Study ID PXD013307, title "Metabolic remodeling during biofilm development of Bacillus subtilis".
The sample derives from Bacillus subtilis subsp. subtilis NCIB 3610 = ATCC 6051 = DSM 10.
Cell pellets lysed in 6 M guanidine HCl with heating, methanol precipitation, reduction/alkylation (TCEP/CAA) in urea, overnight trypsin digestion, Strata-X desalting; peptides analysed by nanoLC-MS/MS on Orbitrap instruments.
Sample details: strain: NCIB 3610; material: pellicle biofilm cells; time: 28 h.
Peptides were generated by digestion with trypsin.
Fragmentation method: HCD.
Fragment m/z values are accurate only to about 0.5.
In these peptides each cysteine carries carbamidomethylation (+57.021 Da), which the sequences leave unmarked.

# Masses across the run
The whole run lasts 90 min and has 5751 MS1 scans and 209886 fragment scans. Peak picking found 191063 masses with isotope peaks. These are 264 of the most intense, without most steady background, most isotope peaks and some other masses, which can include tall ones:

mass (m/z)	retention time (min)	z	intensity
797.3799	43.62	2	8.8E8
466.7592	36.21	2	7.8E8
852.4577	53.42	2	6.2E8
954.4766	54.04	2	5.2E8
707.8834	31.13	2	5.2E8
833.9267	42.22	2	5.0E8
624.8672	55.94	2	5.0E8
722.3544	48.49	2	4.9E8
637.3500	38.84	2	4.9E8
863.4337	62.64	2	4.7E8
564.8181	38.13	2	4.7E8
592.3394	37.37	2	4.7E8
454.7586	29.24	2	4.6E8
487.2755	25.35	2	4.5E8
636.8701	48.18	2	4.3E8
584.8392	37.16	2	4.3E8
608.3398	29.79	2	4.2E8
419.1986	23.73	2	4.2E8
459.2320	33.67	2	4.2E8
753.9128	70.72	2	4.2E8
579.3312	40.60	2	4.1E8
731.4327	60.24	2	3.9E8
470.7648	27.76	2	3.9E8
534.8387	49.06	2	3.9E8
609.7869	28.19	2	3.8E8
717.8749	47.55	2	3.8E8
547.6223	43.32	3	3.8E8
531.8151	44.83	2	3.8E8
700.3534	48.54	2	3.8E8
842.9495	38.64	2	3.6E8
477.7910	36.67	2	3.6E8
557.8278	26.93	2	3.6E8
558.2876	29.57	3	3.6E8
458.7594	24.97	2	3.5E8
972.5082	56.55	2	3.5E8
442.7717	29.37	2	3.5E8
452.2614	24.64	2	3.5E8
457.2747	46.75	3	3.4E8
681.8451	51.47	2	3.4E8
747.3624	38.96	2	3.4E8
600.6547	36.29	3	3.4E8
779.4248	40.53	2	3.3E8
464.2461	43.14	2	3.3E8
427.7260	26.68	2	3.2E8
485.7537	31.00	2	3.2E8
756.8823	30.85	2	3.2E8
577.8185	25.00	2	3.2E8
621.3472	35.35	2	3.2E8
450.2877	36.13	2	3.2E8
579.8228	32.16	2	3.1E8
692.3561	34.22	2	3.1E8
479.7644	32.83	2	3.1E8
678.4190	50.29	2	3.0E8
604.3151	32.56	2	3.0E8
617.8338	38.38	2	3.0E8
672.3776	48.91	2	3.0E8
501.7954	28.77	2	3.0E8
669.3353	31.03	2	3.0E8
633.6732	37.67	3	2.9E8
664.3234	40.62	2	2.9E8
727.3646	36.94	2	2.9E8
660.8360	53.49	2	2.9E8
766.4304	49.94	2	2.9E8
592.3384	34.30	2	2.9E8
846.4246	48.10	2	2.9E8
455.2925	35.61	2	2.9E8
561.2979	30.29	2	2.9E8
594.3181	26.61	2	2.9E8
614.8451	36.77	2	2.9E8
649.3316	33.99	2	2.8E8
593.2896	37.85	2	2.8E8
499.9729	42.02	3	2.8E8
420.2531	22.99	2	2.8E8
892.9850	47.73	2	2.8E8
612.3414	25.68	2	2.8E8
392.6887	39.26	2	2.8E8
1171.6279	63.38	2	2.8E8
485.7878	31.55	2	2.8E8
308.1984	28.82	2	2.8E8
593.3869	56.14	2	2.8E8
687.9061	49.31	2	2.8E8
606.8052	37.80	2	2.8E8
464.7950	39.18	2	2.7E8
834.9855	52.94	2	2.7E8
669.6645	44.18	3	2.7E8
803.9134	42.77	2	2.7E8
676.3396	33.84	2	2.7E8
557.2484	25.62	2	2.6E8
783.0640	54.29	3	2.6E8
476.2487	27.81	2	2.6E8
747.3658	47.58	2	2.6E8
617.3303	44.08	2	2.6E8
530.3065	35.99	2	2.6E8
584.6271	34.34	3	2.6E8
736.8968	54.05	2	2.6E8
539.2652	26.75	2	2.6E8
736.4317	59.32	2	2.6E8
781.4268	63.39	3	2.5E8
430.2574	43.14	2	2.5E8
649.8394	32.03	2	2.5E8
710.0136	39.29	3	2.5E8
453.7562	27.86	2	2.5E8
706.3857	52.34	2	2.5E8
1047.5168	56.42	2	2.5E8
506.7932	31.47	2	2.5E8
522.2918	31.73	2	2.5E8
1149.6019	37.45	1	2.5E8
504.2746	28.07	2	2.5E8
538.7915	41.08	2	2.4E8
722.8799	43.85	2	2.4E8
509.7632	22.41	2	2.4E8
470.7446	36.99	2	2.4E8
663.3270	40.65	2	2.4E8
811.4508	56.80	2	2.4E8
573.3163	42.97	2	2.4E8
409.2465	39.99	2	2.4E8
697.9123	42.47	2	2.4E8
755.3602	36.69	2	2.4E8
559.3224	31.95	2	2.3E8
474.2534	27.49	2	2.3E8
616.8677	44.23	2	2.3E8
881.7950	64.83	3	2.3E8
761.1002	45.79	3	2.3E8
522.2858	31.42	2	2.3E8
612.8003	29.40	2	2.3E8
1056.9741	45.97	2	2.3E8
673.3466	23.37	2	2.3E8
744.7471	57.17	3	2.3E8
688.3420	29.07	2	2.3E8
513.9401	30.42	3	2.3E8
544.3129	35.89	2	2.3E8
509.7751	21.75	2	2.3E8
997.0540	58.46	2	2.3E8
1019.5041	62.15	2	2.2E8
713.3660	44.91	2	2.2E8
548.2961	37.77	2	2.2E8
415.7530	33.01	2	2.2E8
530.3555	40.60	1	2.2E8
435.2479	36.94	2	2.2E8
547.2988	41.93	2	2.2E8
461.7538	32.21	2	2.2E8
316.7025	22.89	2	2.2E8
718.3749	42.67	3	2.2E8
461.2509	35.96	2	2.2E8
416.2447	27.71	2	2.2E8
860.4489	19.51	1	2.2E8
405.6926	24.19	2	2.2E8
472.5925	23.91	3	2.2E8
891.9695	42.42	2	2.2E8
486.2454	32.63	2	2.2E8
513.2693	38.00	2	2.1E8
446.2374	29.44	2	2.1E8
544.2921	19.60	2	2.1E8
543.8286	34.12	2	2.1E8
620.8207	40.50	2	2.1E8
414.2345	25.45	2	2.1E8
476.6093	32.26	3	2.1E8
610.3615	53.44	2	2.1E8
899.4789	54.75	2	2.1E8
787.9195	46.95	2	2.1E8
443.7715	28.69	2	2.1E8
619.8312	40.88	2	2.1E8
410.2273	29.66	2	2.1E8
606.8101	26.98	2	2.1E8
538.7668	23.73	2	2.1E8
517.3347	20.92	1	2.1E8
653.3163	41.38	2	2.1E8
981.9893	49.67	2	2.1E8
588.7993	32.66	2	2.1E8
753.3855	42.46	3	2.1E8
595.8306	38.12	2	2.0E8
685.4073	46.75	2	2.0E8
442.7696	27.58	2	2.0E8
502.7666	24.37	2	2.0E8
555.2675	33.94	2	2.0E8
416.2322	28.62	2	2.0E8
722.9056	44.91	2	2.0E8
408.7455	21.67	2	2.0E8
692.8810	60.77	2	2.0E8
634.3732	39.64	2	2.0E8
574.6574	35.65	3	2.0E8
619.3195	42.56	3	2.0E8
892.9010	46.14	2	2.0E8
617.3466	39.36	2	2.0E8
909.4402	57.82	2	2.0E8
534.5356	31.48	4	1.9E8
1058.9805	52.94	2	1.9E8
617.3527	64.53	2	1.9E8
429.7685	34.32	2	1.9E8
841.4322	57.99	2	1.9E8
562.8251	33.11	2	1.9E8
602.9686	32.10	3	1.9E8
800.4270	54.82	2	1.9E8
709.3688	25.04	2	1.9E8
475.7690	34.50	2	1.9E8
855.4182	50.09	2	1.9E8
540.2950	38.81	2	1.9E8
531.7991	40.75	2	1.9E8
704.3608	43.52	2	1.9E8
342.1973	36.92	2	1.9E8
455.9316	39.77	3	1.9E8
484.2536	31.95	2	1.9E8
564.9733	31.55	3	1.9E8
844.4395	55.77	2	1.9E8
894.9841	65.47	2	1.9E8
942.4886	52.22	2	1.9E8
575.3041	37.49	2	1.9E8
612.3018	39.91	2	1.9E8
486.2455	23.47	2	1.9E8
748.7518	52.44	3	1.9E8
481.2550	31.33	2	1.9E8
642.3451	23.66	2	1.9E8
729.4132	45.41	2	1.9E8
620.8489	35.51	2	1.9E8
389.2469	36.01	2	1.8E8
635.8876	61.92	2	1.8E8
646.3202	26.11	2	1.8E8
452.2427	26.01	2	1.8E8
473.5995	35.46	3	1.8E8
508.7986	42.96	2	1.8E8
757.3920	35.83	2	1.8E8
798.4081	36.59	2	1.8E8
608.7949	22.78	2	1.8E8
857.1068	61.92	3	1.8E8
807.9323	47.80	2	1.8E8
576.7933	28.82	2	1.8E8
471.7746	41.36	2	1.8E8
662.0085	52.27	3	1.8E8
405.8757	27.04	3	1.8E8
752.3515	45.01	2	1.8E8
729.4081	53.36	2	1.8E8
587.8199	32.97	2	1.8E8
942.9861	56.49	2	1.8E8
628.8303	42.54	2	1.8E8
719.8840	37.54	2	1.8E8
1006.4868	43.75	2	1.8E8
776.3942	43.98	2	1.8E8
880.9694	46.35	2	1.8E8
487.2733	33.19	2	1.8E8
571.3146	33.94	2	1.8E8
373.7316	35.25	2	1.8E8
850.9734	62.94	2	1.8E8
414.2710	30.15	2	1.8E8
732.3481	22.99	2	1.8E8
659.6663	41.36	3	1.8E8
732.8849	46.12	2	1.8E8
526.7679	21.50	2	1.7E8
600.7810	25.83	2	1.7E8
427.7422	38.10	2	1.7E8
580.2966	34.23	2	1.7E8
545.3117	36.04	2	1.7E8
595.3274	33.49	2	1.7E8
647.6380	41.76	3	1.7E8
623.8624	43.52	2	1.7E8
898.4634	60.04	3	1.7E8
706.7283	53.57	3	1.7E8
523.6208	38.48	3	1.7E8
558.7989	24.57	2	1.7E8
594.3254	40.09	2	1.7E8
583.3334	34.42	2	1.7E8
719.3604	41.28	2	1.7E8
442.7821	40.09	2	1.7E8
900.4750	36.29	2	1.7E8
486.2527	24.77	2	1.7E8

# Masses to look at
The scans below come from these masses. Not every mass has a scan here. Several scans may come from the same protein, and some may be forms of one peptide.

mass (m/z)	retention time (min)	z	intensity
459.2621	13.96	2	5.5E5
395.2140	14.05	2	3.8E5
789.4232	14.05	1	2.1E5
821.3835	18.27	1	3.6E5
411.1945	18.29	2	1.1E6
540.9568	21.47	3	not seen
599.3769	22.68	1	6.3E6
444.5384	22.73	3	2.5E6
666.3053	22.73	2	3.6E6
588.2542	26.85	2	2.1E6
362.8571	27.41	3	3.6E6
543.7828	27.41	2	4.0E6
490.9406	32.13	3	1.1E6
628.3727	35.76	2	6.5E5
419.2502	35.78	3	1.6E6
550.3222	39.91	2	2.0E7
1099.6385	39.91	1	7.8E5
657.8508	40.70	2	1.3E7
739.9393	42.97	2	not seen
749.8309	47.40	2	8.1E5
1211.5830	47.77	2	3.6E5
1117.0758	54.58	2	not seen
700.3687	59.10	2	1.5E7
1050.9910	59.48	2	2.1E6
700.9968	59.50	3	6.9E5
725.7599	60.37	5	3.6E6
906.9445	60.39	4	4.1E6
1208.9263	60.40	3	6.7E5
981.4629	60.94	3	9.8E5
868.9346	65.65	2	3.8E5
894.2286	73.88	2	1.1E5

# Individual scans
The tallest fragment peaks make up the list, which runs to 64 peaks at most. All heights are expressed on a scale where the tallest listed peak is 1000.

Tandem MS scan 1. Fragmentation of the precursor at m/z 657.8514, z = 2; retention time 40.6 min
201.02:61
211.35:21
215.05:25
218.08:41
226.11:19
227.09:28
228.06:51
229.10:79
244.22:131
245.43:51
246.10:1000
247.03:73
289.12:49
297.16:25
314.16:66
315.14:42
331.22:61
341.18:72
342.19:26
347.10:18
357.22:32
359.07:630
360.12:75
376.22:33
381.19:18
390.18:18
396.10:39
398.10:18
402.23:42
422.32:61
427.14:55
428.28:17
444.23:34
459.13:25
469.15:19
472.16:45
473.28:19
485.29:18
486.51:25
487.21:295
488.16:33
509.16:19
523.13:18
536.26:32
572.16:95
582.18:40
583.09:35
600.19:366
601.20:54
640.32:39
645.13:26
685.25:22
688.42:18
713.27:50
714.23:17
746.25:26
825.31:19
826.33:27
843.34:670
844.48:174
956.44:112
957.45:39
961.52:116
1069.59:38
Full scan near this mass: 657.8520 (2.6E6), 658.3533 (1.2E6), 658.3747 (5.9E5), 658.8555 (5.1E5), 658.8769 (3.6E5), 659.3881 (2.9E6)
Ions assigned: 246.10 y2 +AR | 359.07 y3 +L | 487.21 y4 +Q | 536.26 y9++ | 713.27 b6 | 228.06 y2-H2O | 229.10 y2-NH3 | 341.18 y3-H2O | 215.05 a2 | 685.25 a6 | 360.12 y3 M+1 | 488.16 y4 M+1 | 714.23 b6 M+1
First choice: ELNERANQLAR isolated at M+1, probability 75%

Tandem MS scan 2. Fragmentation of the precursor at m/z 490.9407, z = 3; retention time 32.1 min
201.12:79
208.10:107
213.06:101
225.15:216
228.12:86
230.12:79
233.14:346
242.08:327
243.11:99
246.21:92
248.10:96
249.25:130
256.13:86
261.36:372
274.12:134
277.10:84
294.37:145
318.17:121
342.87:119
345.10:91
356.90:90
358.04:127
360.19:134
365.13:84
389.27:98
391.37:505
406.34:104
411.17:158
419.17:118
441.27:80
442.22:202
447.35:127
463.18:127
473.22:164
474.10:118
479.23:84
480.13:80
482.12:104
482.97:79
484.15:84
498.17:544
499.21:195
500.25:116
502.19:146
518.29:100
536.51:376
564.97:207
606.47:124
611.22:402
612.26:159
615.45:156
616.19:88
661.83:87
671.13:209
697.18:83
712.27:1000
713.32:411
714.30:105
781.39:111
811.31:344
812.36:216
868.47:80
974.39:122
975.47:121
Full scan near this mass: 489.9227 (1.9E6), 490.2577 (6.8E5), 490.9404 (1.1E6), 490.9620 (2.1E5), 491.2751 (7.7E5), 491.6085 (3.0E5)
Ions assigned: 274.12 y2 +VR | 411.17 y3 +H | 498.17 y4 +S | 611.22 y5 +I | 712.27 y6 +T | 356.90 y6++ | 811.31 y7 +V | 406.34 y7++ | 974.39 y8 +Y | 536.51 y9++ +P | 564.97 y10++ +G | 615.45 y11++ +T | 242.08 b2 +LQ | 499.21 y4 M+1 | 612.26 y5 M+1 | 713.32 y6 M+1 | 812.36 y7 M+1
First choice: LQTGPYVTISHVR, probability 99%

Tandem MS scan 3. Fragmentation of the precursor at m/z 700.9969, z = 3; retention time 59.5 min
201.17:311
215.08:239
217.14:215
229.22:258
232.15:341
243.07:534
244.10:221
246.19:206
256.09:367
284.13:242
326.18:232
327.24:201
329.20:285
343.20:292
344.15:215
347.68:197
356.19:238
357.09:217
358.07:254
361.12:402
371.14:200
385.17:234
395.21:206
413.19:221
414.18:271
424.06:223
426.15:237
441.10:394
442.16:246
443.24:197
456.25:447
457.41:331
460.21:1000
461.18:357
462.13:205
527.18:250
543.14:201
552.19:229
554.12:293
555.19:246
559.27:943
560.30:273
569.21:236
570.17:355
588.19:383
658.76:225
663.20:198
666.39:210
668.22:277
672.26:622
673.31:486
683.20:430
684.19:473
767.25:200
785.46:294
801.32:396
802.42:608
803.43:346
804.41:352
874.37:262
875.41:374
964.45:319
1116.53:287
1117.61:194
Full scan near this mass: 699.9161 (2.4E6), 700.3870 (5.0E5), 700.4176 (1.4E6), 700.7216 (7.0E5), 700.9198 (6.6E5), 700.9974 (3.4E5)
Ions assigned: 232.15 y2 +GR | 361.12 y3 +E | 460.21 y4 +V | 559.27 y5 +V | 672.26 y6 +L | 801.32 y7 +E | 964.45 y8 +Y | 767.25 b7 | 569.21 b10++ +PSW | 215.08 y2-NH3 | 256.09 b3-H2O | 246.19 a3 | 668.22 a6 or y11++ | 461.18 y4 M+1 | 560.30 y5 M+1
First choice: SSVCFDAPSWYELVVEGR, probability 90%

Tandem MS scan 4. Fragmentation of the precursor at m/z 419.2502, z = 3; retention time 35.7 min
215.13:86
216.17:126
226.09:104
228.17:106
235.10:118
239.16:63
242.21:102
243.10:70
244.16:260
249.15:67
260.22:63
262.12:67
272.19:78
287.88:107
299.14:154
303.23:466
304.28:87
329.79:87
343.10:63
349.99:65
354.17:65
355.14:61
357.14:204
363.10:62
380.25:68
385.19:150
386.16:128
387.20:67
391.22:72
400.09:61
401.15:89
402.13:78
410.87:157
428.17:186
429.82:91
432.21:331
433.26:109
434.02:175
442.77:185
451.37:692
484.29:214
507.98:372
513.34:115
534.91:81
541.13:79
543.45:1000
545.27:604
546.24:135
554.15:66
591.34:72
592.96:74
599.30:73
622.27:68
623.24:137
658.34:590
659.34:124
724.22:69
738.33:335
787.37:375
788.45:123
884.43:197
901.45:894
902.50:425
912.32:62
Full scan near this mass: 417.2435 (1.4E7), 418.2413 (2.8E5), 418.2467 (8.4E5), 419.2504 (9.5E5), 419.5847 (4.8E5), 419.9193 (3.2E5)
Ions assigned: 303.23 y2 +KR | 432.21 y3 +E | 545.27 y4 +I | 658.34 y5 +L | 329.79 y5++ | 787.37 y6 +E | 901.45 y7 +N | 451.37 y7++ | 507.98 y8++ +I | 543.45 y9++ +A | 592.96 y10++ +V | 242.21 b3 +AVA | 235.10 b5++ +IN | 385.19 y6-H2O++ | 884.43 y7-NH3 | 226.09 b5-H2O++ | 433.26 y3 M+1 | 546.24 y4 M+1 | 659.34 y5 M+1 | 788.45 y6 M+1 | 902.50 y7 M+1
First choice: AVAINELIEKR, probability 99%

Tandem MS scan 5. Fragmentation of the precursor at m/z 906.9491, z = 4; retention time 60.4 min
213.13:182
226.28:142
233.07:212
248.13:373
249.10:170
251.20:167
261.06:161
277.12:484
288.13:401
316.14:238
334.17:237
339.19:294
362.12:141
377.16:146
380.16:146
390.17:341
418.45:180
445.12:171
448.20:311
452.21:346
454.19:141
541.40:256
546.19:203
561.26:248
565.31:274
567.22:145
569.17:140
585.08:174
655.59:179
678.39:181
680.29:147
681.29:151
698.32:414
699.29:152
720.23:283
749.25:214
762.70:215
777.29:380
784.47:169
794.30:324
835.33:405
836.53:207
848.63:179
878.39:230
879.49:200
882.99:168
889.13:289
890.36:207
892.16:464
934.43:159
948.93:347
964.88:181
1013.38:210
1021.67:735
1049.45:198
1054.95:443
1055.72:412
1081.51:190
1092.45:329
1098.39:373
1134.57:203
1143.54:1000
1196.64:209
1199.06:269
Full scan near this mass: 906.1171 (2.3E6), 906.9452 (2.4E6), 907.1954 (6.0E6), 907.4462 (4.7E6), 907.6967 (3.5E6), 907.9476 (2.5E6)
Ions assigned: 248.13 y2 +TK | 377.16 y3 +E | 448.20 y4 +A | 561.26 y5 +L | 698.32 y6 +H | 835.33 y7 +H | 934.43 y8 +V | 1081.51 y9 +F | 541.40 y9++ | 1196.64 y10 +D | 784.47 y13++ +EEL | 892.16 y15++ +SQ | 948.93 y16++ +L | 1143.54 y19++ +PYE | 1054.95 y27+++ | 334.17 b3 +EGF | 1098.39 b10 | 680.29 y6-H2O | 681.29 y6-NH3 | 316.14 b3-H2O | 445.12 b4-H2O | 546.19 b5-H2O | 699.29 y6 M+1
First choice: EGFETGLNIHLEPYELSQEELDFVHHLAETK, probability 90%

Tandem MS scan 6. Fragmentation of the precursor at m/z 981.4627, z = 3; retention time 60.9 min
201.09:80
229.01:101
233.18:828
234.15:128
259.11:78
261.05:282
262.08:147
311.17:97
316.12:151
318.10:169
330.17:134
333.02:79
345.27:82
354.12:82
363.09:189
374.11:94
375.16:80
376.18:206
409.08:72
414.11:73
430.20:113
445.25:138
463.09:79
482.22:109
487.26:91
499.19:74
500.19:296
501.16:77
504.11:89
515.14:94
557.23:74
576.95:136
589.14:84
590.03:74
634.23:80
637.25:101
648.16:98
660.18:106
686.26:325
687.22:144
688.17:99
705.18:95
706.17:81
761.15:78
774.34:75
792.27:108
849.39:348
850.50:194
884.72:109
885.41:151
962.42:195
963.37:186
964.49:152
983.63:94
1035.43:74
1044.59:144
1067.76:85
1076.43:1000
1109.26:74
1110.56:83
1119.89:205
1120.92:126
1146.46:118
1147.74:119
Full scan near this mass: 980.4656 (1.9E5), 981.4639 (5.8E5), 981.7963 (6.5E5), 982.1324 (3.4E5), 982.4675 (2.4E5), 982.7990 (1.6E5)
Ions assigned: 363.09 y3 +SEK | 500.19 y4 +H | 686.26 y5 +W | 849.39 y6 +Y | 962.42 y7 +L | 1146.46 y9 +AL | 1076.43 y18++ | 261.05 b2 +FI | 376.18 b3 +D | 463.09 b4 +S | 634.23 b6 +GN | 705.18 b7 +A | 792.27 b8 +S | 259.11 y2-NH3 | 774.34 b8-H2O | 233.18 a2 | 445.25 b4-H2O or b9++ | 482.22 y4-H2O or y7++ | 1119.89 y19++ or b21-H2O++ | 501.16 y4 M+1 | 850.50 y6 M+1
First choice: FIDSGNASPAFNM[Oxidation]ALDEALLYWHSEK, probability 90%

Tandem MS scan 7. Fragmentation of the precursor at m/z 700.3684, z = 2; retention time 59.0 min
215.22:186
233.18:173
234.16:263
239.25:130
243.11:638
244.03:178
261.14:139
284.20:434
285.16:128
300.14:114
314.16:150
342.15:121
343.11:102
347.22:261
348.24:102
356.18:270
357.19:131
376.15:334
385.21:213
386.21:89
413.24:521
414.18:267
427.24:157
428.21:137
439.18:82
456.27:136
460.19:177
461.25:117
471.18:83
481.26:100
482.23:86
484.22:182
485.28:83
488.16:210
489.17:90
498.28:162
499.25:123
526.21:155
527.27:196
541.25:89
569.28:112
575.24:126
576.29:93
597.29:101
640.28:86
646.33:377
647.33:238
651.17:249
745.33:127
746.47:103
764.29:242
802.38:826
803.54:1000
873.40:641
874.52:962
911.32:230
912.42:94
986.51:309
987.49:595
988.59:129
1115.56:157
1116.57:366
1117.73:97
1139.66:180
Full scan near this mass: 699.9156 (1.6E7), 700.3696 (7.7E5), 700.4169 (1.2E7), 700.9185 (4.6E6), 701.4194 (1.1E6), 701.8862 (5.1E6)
Ions assigned: 488.16 y4 | 651.17 y5 +Y | 764.29 y6 +L | 911.32 y7 +F | 456.27 y7++ | 261.14 b2 +LF | 376.15 b3 +D | 489.17 b4 +L | 243.11 b2-H2O | 471.18 b4-H2O | 233.18 a2
First choice: LFDLFLYPSER, probability 99%

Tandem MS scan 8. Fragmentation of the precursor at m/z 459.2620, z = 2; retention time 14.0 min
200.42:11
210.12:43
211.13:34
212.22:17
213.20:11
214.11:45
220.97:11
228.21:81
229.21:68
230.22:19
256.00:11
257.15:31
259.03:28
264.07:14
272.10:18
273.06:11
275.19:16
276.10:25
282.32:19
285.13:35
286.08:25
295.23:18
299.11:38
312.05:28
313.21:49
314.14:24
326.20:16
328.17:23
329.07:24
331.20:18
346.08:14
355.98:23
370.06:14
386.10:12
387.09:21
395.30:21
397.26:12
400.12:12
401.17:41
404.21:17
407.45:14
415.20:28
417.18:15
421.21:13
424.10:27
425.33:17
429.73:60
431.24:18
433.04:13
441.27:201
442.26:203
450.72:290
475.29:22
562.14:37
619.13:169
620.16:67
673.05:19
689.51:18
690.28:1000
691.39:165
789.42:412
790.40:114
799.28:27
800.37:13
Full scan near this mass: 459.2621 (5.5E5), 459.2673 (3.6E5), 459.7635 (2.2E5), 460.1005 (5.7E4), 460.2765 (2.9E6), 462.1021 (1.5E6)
Ions assigned: 276.10 y2 +TR | 475.29 y4 +AQ | 562.14 y5 +S | 619.13 y6 +G | 690.28 y7 +A | 789.42 y8 +V | 395.30 y8++ | 228.21 b2 +KV | 299.11 b3 +A | 355.98 b4 +G | 259.03 y2-NH3 | 387.09 y3-NH3 | 210.12 b2-H2O | 328.17 a4 | 415.20 a5 | 620.16 y6 M+1 | 691.39 y7 M+1 | 790.40 y8 M+1
First choice: KVAGSAQTR, probability 99%

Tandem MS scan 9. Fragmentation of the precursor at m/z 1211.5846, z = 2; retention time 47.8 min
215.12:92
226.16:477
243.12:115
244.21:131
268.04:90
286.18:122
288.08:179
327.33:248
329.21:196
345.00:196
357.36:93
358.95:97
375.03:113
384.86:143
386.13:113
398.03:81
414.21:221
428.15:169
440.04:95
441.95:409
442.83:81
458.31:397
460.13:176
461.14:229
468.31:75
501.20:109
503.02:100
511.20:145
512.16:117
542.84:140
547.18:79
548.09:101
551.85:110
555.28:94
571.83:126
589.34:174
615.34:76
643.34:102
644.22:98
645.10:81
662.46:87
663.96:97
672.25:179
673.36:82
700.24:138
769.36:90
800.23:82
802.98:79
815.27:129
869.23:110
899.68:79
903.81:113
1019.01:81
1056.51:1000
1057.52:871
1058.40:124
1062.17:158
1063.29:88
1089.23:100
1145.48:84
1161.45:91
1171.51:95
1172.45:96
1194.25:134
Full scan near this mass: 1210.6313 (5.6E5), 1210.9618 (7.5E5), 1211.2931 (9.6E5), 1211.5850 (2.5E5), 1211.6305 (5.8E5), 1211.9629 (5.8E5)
Ions assigned: 288.08 y2 +IR | 458.31 y4 +GI | 589.34 y5 +M | 1056.51 y9 | 1171.51 y10 +D | 244.21 b3 +ATA | 643.34 b7 | 226.16 b3-H2O | 511.20 b6-H2O | 329.21 a4 | 501.20 a6 | 615.34 a7
First choice: ATALTANQDMFSDPQNQMGIIR, probability 90%

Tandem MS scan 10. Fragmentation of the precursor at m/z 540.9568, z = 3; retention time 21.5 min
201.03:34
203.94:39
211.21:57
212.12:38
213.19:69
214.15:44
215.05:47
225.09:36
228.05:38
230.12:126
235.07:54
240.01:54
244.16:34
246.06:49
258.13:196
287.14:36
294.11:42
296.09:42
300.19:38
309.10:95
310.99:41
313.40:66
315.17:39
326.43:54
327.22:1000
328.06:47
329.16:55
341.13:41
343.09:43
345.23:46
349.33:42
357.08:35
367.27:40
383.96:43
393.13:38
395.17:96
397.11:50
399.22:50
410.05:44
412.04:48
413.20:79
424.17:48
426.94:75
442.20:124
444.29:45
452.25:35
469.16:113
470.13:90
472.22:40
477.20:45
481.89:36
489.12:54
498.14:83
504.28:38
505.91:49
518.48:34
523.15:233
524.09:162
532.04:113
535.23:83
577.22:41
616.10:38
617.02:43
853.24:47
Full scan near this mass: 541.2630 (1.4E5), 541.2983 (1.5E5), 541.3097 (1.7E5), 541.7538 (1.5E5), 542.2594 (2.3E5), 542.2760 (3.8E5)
Ions assigned: 444.29 y4 | 258.13 y5++ +A | 213.19 b2 +LV | 535.23 p-H2O+++
First choice: LVIYHGDNGHATPVK, probability 99%

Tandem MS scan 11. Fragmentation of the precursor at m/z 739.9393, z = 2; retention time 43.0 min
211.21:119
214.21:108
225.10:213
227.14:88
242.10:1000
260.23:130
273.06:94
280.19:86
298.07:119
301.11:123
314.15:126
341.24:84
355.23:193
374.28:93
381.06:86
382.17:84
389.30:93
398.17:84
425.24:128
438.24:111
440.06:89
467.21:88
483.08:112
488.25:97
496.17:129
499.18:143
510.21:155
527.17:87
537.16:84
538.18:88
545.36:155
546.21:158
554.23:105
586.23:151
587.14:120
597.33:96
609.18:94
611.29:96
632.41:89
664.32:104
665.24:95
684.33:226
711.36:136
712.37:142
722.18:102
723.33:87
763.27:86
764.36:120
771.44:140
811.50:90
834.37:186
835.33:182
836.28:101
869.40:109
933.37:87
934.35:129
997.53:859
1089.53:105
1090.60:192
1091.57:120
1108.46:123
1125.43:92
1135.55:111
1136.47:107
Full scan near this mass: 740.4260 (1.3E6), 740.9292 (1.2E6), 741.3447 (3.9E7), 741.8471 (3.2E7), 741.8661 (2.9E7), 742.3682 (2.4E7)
Ions assigned: 389.30 y3 +TIR | 488.25 y4 +V | 545.36 y5 +G | 997.53 y9 | 227.14 b2 +LL | 597.33 b6 | 684.33 b7 +S | 1090.60 b11 | 1091.57 b11 M+1
First choice: LLIAADSLHGVTIR, probability 98%

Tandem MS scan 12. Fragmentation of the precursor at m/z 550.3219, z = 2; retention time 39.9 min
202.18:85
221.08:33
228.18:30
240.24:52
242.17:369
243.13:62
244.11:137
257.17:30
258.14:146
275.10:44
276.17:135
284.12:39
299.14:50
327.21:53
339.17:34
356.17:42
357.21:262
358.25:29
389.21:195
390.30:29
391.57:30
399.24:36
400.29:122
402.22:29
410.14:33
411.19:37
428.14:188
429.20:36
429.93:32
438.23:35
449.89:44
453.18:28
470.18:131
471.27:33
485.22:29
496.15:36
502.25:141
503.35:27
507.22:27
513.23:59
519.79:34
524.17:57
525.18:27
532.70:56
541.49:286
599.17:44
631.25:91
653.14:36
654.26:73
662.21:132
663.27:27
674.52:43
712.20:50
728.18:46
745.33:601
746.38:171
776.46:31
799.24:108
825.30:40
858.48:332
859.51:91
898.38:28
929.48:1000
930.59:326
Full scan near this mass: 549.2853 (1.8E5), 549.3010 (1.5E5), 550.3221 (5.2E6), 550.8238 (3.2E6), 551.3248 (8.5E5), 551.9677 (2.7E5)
Relative to scan 4, the neutral mass is about 156.10 Da lighter. Shared peaks include scan 4's b3. Moved by the same mass: scan 4's y3 to 276.17 (y2 here), y4 to 389.21 (y3 here), y5 to 502.25 (y4 here), y6 to 631.25 (y5 here), y7 to 745.33 (y6 here).
Ions assigned: 276.17 y2 +EK | 389.21 y3 +I | 502.25 y4 +L | 631.25 y5 +E | 745.33 y6 +N | 858.48 y7 +I | 929.48 y8 +A | 242.17 b3 +AVA | 258.14 y2-H2O | 485.22 y4-NH3 | 327.21 a4 | 541.49 p-H2O++ | 390.30 y3 M+1 | 503.35 y4 M+1 | 746.38 y6 M+1 | 859.51 y7 M+1 | 930.59 y8 M+1
First choice: AVAINELIEK, probability 99%

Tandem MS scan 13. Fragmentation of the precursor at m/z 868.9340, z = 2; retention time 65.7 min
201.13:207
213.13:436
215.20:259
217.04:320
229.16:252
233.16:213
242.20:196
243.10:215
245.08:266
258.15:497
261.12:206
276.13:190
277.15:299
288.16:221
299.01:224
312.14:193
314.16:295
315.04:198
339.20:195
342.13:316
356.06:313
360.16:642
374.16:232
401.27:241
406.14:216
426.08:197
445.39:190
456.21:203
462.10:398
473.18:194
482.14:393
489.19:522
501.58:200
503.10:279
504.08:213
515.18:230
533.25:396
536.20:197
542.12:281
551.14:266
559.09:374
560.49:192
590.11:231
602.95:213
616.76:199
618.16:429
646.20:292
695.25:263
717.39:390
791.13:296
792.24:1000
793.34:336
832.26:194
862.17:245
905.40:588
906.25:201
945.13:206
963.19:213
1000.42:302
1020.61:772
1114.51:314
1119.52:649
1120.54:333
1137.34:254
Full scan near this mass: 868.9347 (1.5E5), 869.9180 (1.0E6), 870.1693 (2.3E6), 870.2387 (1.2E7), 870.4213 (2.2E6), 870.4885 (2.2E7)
Ions assigned: 288.16 y2 +LR | 401.27 y3 +L | 695.25 y5 +YM | 792.24 y6 +P | 905.40 y7 +L | 1020.61 y8 +D | 1119.52 y9 +V | 560.49 y9++ | 213.13 b2 +DP | 360.16 b3 +F | 489.19 b4 +E | 618.16 b5 +E | 717.39 b6 +V | 832.26 b7 +D | 342.13 b3-H2O | 590.11 a5 | 793.34 y6 M+1 | 906.25 y7 M+1 | 1120.54 y9 M+1
First choice: DPFEEVDLPYMLLR, probability 99%

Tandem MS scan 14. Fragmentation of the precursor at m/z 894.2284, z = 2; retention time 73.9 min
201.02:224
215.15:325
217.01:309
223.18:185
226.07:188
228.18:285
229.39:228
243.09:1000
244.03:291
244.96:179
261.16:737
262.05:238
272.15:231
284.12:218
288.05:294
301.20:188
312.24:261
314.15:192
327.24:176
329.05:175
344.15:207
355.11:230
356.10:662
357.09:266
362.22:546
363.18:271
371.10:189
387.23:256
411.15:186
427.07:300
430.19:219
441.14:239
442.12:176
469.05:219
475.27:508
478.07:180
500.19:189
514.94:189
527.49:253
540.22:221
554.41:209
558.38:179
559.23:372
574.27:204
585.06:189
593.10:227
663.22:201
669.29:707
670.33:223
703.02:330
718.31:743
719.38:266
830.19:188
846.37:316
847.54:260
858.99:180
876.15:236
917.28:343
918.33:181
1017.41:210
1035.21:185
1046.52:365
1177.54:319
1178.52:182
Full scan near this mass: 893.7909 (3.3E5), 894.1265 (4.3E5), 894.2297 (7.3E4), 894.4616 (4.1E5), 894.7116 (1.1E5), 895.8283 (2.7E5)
Ions assigned: no assignments
First choice: no peptide assigned

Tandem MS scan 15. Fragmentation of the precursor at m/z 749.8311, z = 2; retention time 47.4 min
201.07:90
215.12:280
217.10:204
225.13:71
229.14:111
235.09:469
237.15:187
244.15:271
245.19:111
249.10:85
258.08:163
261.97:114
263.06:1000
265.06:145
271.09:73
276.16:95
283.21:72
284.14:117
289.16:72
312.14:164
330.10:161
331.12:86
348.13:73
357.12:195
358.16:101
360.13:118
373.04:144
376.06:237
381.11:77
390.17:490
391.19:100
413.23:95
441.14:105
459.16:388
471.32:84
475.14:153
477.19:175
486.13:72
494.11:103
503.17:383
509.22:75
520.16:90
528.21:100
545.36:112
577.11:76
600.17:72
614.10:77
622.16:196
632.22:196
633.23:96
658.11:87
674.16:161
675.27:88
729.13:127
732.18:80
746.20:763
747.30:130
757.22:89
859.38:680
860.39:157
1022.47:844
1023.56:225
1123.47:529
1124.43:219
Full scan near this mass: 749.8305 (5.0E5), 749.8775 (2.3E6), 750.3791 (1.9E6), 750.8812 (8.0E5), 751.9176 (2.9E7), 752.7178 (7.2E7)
Ions assigned: 261.97 y2 +DQ | 577.11 y4 +WE | 674.16 y5 +P | 263.06 b2 +YV | 244.15 y2-H2O | 373.04 y3-H2O | 475.14 b4-H2O | 235.09 a2 | 675.27 y5 M+1
First choice: YVETGQFPWEDQ, probability 90%

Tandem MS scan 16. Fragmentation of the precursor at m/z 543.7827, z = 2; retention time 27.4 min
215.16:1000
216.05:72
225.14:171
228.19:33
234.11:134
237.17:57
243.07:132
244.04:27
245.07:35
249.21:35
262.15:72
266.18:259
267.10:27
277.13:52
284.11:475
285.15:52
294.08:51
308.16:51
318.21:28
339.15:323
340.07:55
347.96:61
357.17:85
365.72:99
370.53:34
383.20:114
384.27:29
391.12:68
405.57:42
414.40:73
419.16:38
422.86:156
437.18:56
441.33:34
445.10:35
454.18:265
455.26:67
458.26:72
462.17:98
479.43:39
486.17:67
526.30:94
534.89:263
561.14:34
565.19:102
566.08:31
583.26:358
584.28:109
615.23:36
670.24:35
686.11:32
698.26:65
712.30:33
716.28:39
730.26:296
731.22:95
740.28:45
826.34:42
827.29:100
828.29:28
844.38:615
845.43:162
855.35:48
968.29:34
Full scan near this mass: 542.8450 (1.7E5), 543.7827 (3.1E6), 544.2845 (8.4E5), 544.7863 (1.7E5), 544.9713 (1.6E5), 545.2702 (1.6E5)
Ions assigned: 284.11 y2 +HK | 383.20 y3 +V | 454.18 y4 +A | 583.26 y5 +E | 730.26 y6 +F | 365.72 y6++ | 844.38 y7 +N | 422.86 y7++ | 243.07 b2 +EI | 357.17 b3 +N | 266.18 y2-H2O | 437.18 y4-NH3 | 565.19 y5-H2O | 712.30 y6-H2O | 826.34 y7-H2O | 827.29 y7-NH3 | 225.14 b2-H2O | 339.15 b3-H2O | 486.17 b4-H2O | 615.23 b5-H2O | 215.16 a2 | 534.89 p-H2O++ | 384.27 y3 M+1 | 455.26 y4 M+1 | 566.08 y5-H2O M+1 | 584.28 y5 M+1 | 731.22 y6 M+1 | 828.29 y7-NH3 M+1 | 845.43 y7 M+1
First choice: EINFEAVHK, probability 99%

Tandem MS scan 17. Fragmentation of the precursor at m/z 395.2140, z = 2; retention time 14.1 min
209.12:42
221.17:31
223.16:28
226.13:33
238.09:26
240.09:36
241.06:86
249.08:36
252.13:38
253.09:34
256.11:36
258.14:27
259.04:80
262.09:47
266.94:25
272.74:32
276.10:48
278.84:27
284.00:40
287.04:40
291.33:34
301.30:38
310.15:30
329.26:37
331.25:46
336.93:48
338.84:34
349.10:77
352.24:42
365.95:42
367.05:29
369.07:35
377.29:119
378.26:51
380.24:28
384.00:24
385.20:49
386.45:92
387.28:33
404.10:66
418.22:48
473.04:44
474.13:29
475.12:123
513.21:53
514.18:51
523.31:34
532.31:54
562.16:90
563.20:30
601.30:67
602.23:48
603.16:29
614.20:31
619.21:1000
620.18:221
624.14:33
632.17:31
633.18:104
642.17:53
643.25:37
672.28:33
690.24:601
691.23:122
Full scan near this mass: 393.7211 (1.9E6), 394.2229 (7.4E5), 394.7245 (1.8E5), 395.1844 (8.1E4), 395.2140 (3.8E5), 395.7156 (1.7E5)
Against scan 8, the neutral mass is about 128.10 Da lighter. Shared peaks include scan 8's y2, y4, y5, y6 and y7.
Ions assigned: 276.10 y2 +TR | 404.10 y3 +Q | 475.12 y4 +A | 562.16 y5 +S | 619.21 y6 +G | 690.24 y7 +A | 259.04 y2-NH3 | 672.28 y7-H2O | 386.45 p-H2O++ | 563.20 y5 M+1 | 620.18 y6 M+1 | 691.23 y7 M+1
First choice: VAGSAQTR, probability 98%

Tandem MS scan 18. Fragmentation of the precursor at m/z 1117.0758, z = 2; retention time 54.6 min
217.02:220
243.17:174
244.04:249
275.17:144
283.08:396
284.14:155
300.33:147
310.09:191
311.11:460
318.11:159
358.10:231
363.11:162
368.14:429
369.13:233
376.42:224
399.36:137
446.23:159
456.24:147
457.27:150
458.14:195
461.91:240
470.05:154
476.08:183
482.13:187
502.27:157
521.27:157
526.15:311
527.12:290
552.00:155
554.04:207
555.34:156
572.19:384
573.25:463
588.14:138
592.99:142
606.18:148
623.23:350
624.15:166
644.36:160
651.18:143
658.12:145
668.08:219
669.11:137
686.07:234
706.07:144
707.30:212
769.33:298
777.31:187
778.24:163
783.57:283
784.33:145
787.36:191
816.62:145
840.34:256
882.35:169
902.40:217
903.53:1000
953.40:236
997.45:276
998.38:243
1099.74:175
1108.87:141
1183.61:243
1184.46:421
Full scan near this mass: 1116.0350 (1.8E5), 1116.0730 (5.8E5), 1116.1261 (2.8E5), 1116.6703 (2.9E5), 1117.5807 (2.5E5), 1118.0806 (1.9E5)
Ions assigned: 275.17 y2 +KK | 502.27 y4 +NI | 777.31 y6 +FQ | 997.45 y8 +GY | 1183.61 y10 +SV | 783.57 y14++ | 311.11 b2 +FY | 368.14 b3 +G | 651.18 b5-NH3 | 283.08 a2 | 526.15 a4
First choice: FYGWNPATLSVGYFQNIKK, probability 99%

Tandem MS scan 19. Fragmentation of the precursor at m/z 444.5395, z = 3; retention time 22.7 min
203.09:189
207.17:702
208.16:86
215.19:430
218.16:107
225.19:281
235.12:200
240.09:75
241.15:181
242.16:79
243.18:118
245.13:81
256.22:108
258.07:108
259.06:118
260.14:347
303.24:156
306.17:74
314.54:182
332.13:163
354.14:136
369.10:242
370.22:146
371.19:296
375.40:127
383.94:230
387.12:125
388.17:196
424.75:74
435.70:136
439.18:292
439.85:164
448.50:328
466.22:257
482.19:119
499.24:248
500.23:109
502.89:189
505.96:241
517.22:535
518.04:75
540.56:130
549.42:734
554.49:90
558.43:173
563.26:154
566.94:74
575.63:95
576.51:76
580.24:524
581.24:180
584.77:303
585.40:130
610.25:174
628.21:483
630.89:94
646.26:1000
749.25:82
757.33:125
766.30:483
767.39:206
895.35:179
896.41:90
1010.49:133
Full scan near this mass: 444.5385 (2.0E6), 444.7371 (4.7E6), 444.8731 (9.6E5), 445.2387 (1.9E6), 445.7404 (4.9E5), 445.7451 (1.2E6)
Ions assigned: 303.24 y2 +KR | 466.22 y3 +Y | 580.24 y4 +N | 766.30 y5 +W | 383.94 y5++ | 895.35 y6 +E | 448.50 y6++ | 1010.49 y7 +D | 505.96 y7++ | 549.42 y8++ +S | 584.77 y9++ +A | 235.12 b2 +YA | 563.26 y4-NH3 | 424.75 b7-H2O++ | 207.17 a2 | 581.24 y4 M+1 | 767.39 y5 M+1 | 896.41 y6 M+1
First choice: YASDEWNYKR, probability 99%

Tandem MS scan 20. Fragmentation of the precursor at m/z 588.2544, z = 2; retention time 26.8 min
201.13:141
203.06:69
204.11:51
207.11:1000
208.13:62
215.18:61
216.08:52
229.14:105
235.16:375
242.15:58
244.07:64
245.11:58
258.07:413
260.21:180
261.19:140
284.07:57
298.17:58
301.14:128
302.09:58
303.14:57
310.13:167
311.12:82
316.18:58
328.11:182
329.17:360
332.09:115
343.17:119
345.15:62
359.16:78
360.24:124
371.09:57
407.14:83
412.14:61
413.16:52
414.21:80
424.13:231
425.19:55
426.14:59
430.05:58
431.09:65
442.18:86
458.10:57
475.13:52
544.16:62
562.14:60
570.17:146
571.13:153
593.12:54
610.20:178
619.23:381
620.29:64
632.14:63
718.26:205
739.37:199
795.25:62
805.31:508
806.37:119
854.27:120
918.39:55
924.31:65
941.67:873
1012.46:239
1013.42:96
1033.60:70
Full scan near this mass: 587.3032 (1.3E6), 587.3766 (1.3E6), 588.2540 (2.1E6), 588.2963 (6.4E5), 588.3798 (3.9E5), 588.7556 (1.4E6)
Relative to scan 19, the neutral mass is about 156.10 Da lighter. Recurring here: scan 19's b2. Moved by the same mass: that scan's y3 to 310.13 (y2 here), y4 to 424.13 (y3 here), y5 to 610.20 (y4 here), y6 to 739.37 (y5 here), y7 to 854.27 (y6 here).
Ions assigned: 310.13 y2 +YK | 424.13 y3 +N | 610.20 y4 +W | 739.37 y5 +E | 854.27 y6 +D | 941.67 y7 +S | 1012.46 y8 +A | 235.16 b2 +YA | 407.14 y3-NH3 | 924.31 y7-NH3 | 207.11 a2 | 425.19 y3 M+1 | 1013.42 y8 M+1
First choice: YASDEWNYK, probability 99%

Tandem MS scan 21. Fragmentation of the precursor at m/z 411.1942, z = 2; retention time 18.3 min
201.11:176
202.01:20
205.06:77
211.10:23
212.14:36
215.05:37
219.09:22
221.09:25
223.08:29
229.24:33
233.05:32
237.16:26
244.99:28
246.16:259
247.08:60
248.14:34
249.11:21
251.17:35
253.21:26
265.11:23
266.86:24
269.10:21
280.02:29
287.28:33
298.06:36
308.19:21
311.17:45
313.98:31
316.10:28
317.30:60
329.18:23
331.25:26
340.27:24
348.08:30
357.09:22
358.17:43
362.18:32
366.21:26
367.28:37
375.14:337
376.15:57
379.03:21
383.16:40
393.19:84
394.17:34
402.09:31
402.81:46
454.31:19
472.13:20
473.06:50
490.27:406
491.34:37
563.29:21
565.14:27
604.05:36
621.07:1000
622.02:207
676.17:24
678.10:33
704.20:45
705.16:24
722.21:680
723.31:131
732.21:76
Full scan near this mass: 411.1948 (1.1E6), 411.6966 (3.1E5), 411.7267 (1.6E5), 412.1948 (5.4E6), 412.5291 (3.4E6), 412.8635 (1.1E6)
Ions assigned: 246.16 y2 +AR | 375.14 y3 +E | 490.27 y4 +D | 621.07 y5 +M | 722.21 y6 +T | 201.11 b2 +VT | 376.15 y3 M+1 | 491.34 y4 M+1 | 622.02 y5 M+1 | 723.31 y6 M+1
First choice: VTMDEAR, probability 95%

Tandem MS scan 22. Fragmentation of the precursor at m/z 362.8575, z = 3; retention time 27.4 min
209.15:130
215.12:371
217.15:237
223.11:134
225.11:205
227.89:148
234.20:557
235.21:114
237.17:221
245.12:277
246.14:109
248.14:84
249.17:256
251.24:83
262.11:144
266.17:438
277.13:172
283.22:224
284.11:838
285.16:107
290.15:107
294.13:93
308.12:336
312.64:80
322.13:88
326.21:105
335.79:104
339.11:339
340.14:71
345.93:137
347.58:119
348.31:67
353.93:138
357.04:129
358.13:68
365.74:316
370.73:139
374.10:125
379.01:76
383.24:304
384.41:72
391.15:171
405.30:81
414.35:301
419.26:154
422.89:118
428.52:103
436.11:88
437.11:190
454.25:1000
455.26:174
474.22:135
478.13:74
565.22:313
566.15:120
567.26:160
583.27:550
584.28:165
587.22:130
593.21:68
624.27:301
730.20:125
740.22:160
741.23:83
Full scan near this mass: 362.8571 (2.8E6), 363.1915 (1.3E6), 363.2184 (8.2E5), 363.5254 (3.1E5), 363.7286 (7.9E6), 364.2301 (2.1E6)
The same neutral mass as scan 16, at another charge and at about the same time. Recurring here: that scan's y2, y3, y4, y5, y6++ and y7++.
Ions assigned: 284.11 y2 +HK | 383.24 y3 +V | 454.25 y4 +A | 227.89 y4++ | 583.27 y5 +E | 365.74 y6++ +F | 422.89 y7++ +N | 266.17 y2-H2O | 225.11 b2-H2O | 339.11 b3-H2O | 308.12 b5-H2O++ | 215.12 a2 | 384.41 y3 M+1 | 455.26 y4 M+1 | 584.28 y5 M+1
First choice: EINFEAVHK, probability 99%

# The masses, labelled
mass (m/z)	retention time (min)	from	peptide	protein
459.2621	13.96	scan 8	KVAGSAQTR	lipM
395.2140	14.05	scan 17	VAGSAQTR	lipM
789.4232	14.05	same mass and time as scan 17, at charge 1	VAGSAQTR	lipM
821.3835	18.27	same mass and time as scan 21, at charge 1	VTMDEAR	lipM
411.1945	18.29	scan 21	VTMDEAR	lipM
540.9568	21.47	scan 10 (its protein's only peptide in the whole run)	LVIYHGDNGHATPVK	Uncharacterized protein (A0AAP1E4X4) (rests on one peptide)
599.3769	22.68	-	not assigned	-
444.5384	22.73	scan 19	YASDEWNYKR	lipM
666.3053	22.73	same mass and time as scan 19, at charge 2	YASDEWNYKR	lipM
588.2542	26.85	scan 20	YASDEWNYK	lipM
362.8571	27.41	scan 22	EINFEAVHK	lipM
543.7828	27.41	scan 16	EINFEAVHK	lipM
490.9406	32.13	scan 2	LQTGPYVTISHVR	pksH
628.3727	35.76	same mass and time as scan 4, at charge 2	AVAINELIEKR	lipM
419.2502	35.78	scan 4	AVAINELIEKR	lipM
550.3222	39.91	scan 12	AVAINELIEK	lipM
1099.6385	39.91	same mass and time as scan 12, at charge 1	AVAINELIEK	lipM
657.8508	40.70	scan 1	ELNERANQLAR isolated at M+1 (uncertain)	bacB, if the peptide is right
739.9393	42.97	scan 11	LLIAADSLHGVTIR	bacB
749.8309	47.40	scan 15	YVETGQFPWEDQ	pksH
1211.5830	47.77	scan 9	ATALTANQDMFSDPQNQMGIIR	pksH
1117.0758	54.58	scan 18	FYGWNPATLSVGYFQNIKK	lipM
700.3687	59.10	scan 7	LFDLFLYPSER	lipM
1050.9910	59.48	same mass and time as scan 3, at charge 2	SSVCFDAPSWYELVVEGR	lipM
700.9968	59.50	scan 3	SSVCFDAPSWYELVVEGR	lipM
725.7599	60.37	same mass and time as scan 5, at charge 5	EGFETGLNIHLEPYELSQEELDFVHHLAETK	lipM
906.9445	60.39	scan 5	EGFETGLNIHLEPYELSQEELDFVHHLAETK	lipM
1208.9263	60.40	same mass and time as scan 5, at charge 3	EGFETGLNIHLEPYELSQEELDFVHHLAETK	lipM
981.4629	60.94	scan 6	FIDSGNASPAFNM[Oxidation]ALDEALLYWHSEK	lipM
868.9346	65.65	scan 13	DPFEEVDLPYMLLR	ypvA
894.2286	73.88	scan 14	not assigned	-

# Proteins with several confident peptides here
- Scans 2, 9 and 15: 3 peptides of Bacillaene synthase dehydratase PksH (pksH, P40805). These scans cover residues 96-108 and 226-259 of its 259 residues.
- Scans 3, 4, 5, 6, 7, 8, 12, 16, 17, 18, 19, 20, 21 and 22: 13 peptides of Octanoyltransferase LipM (lipM, P54511). These scans cover residues 8-33, 41-68, 147-173, 193-203, 216-233 and 238-278 of its 278 residues.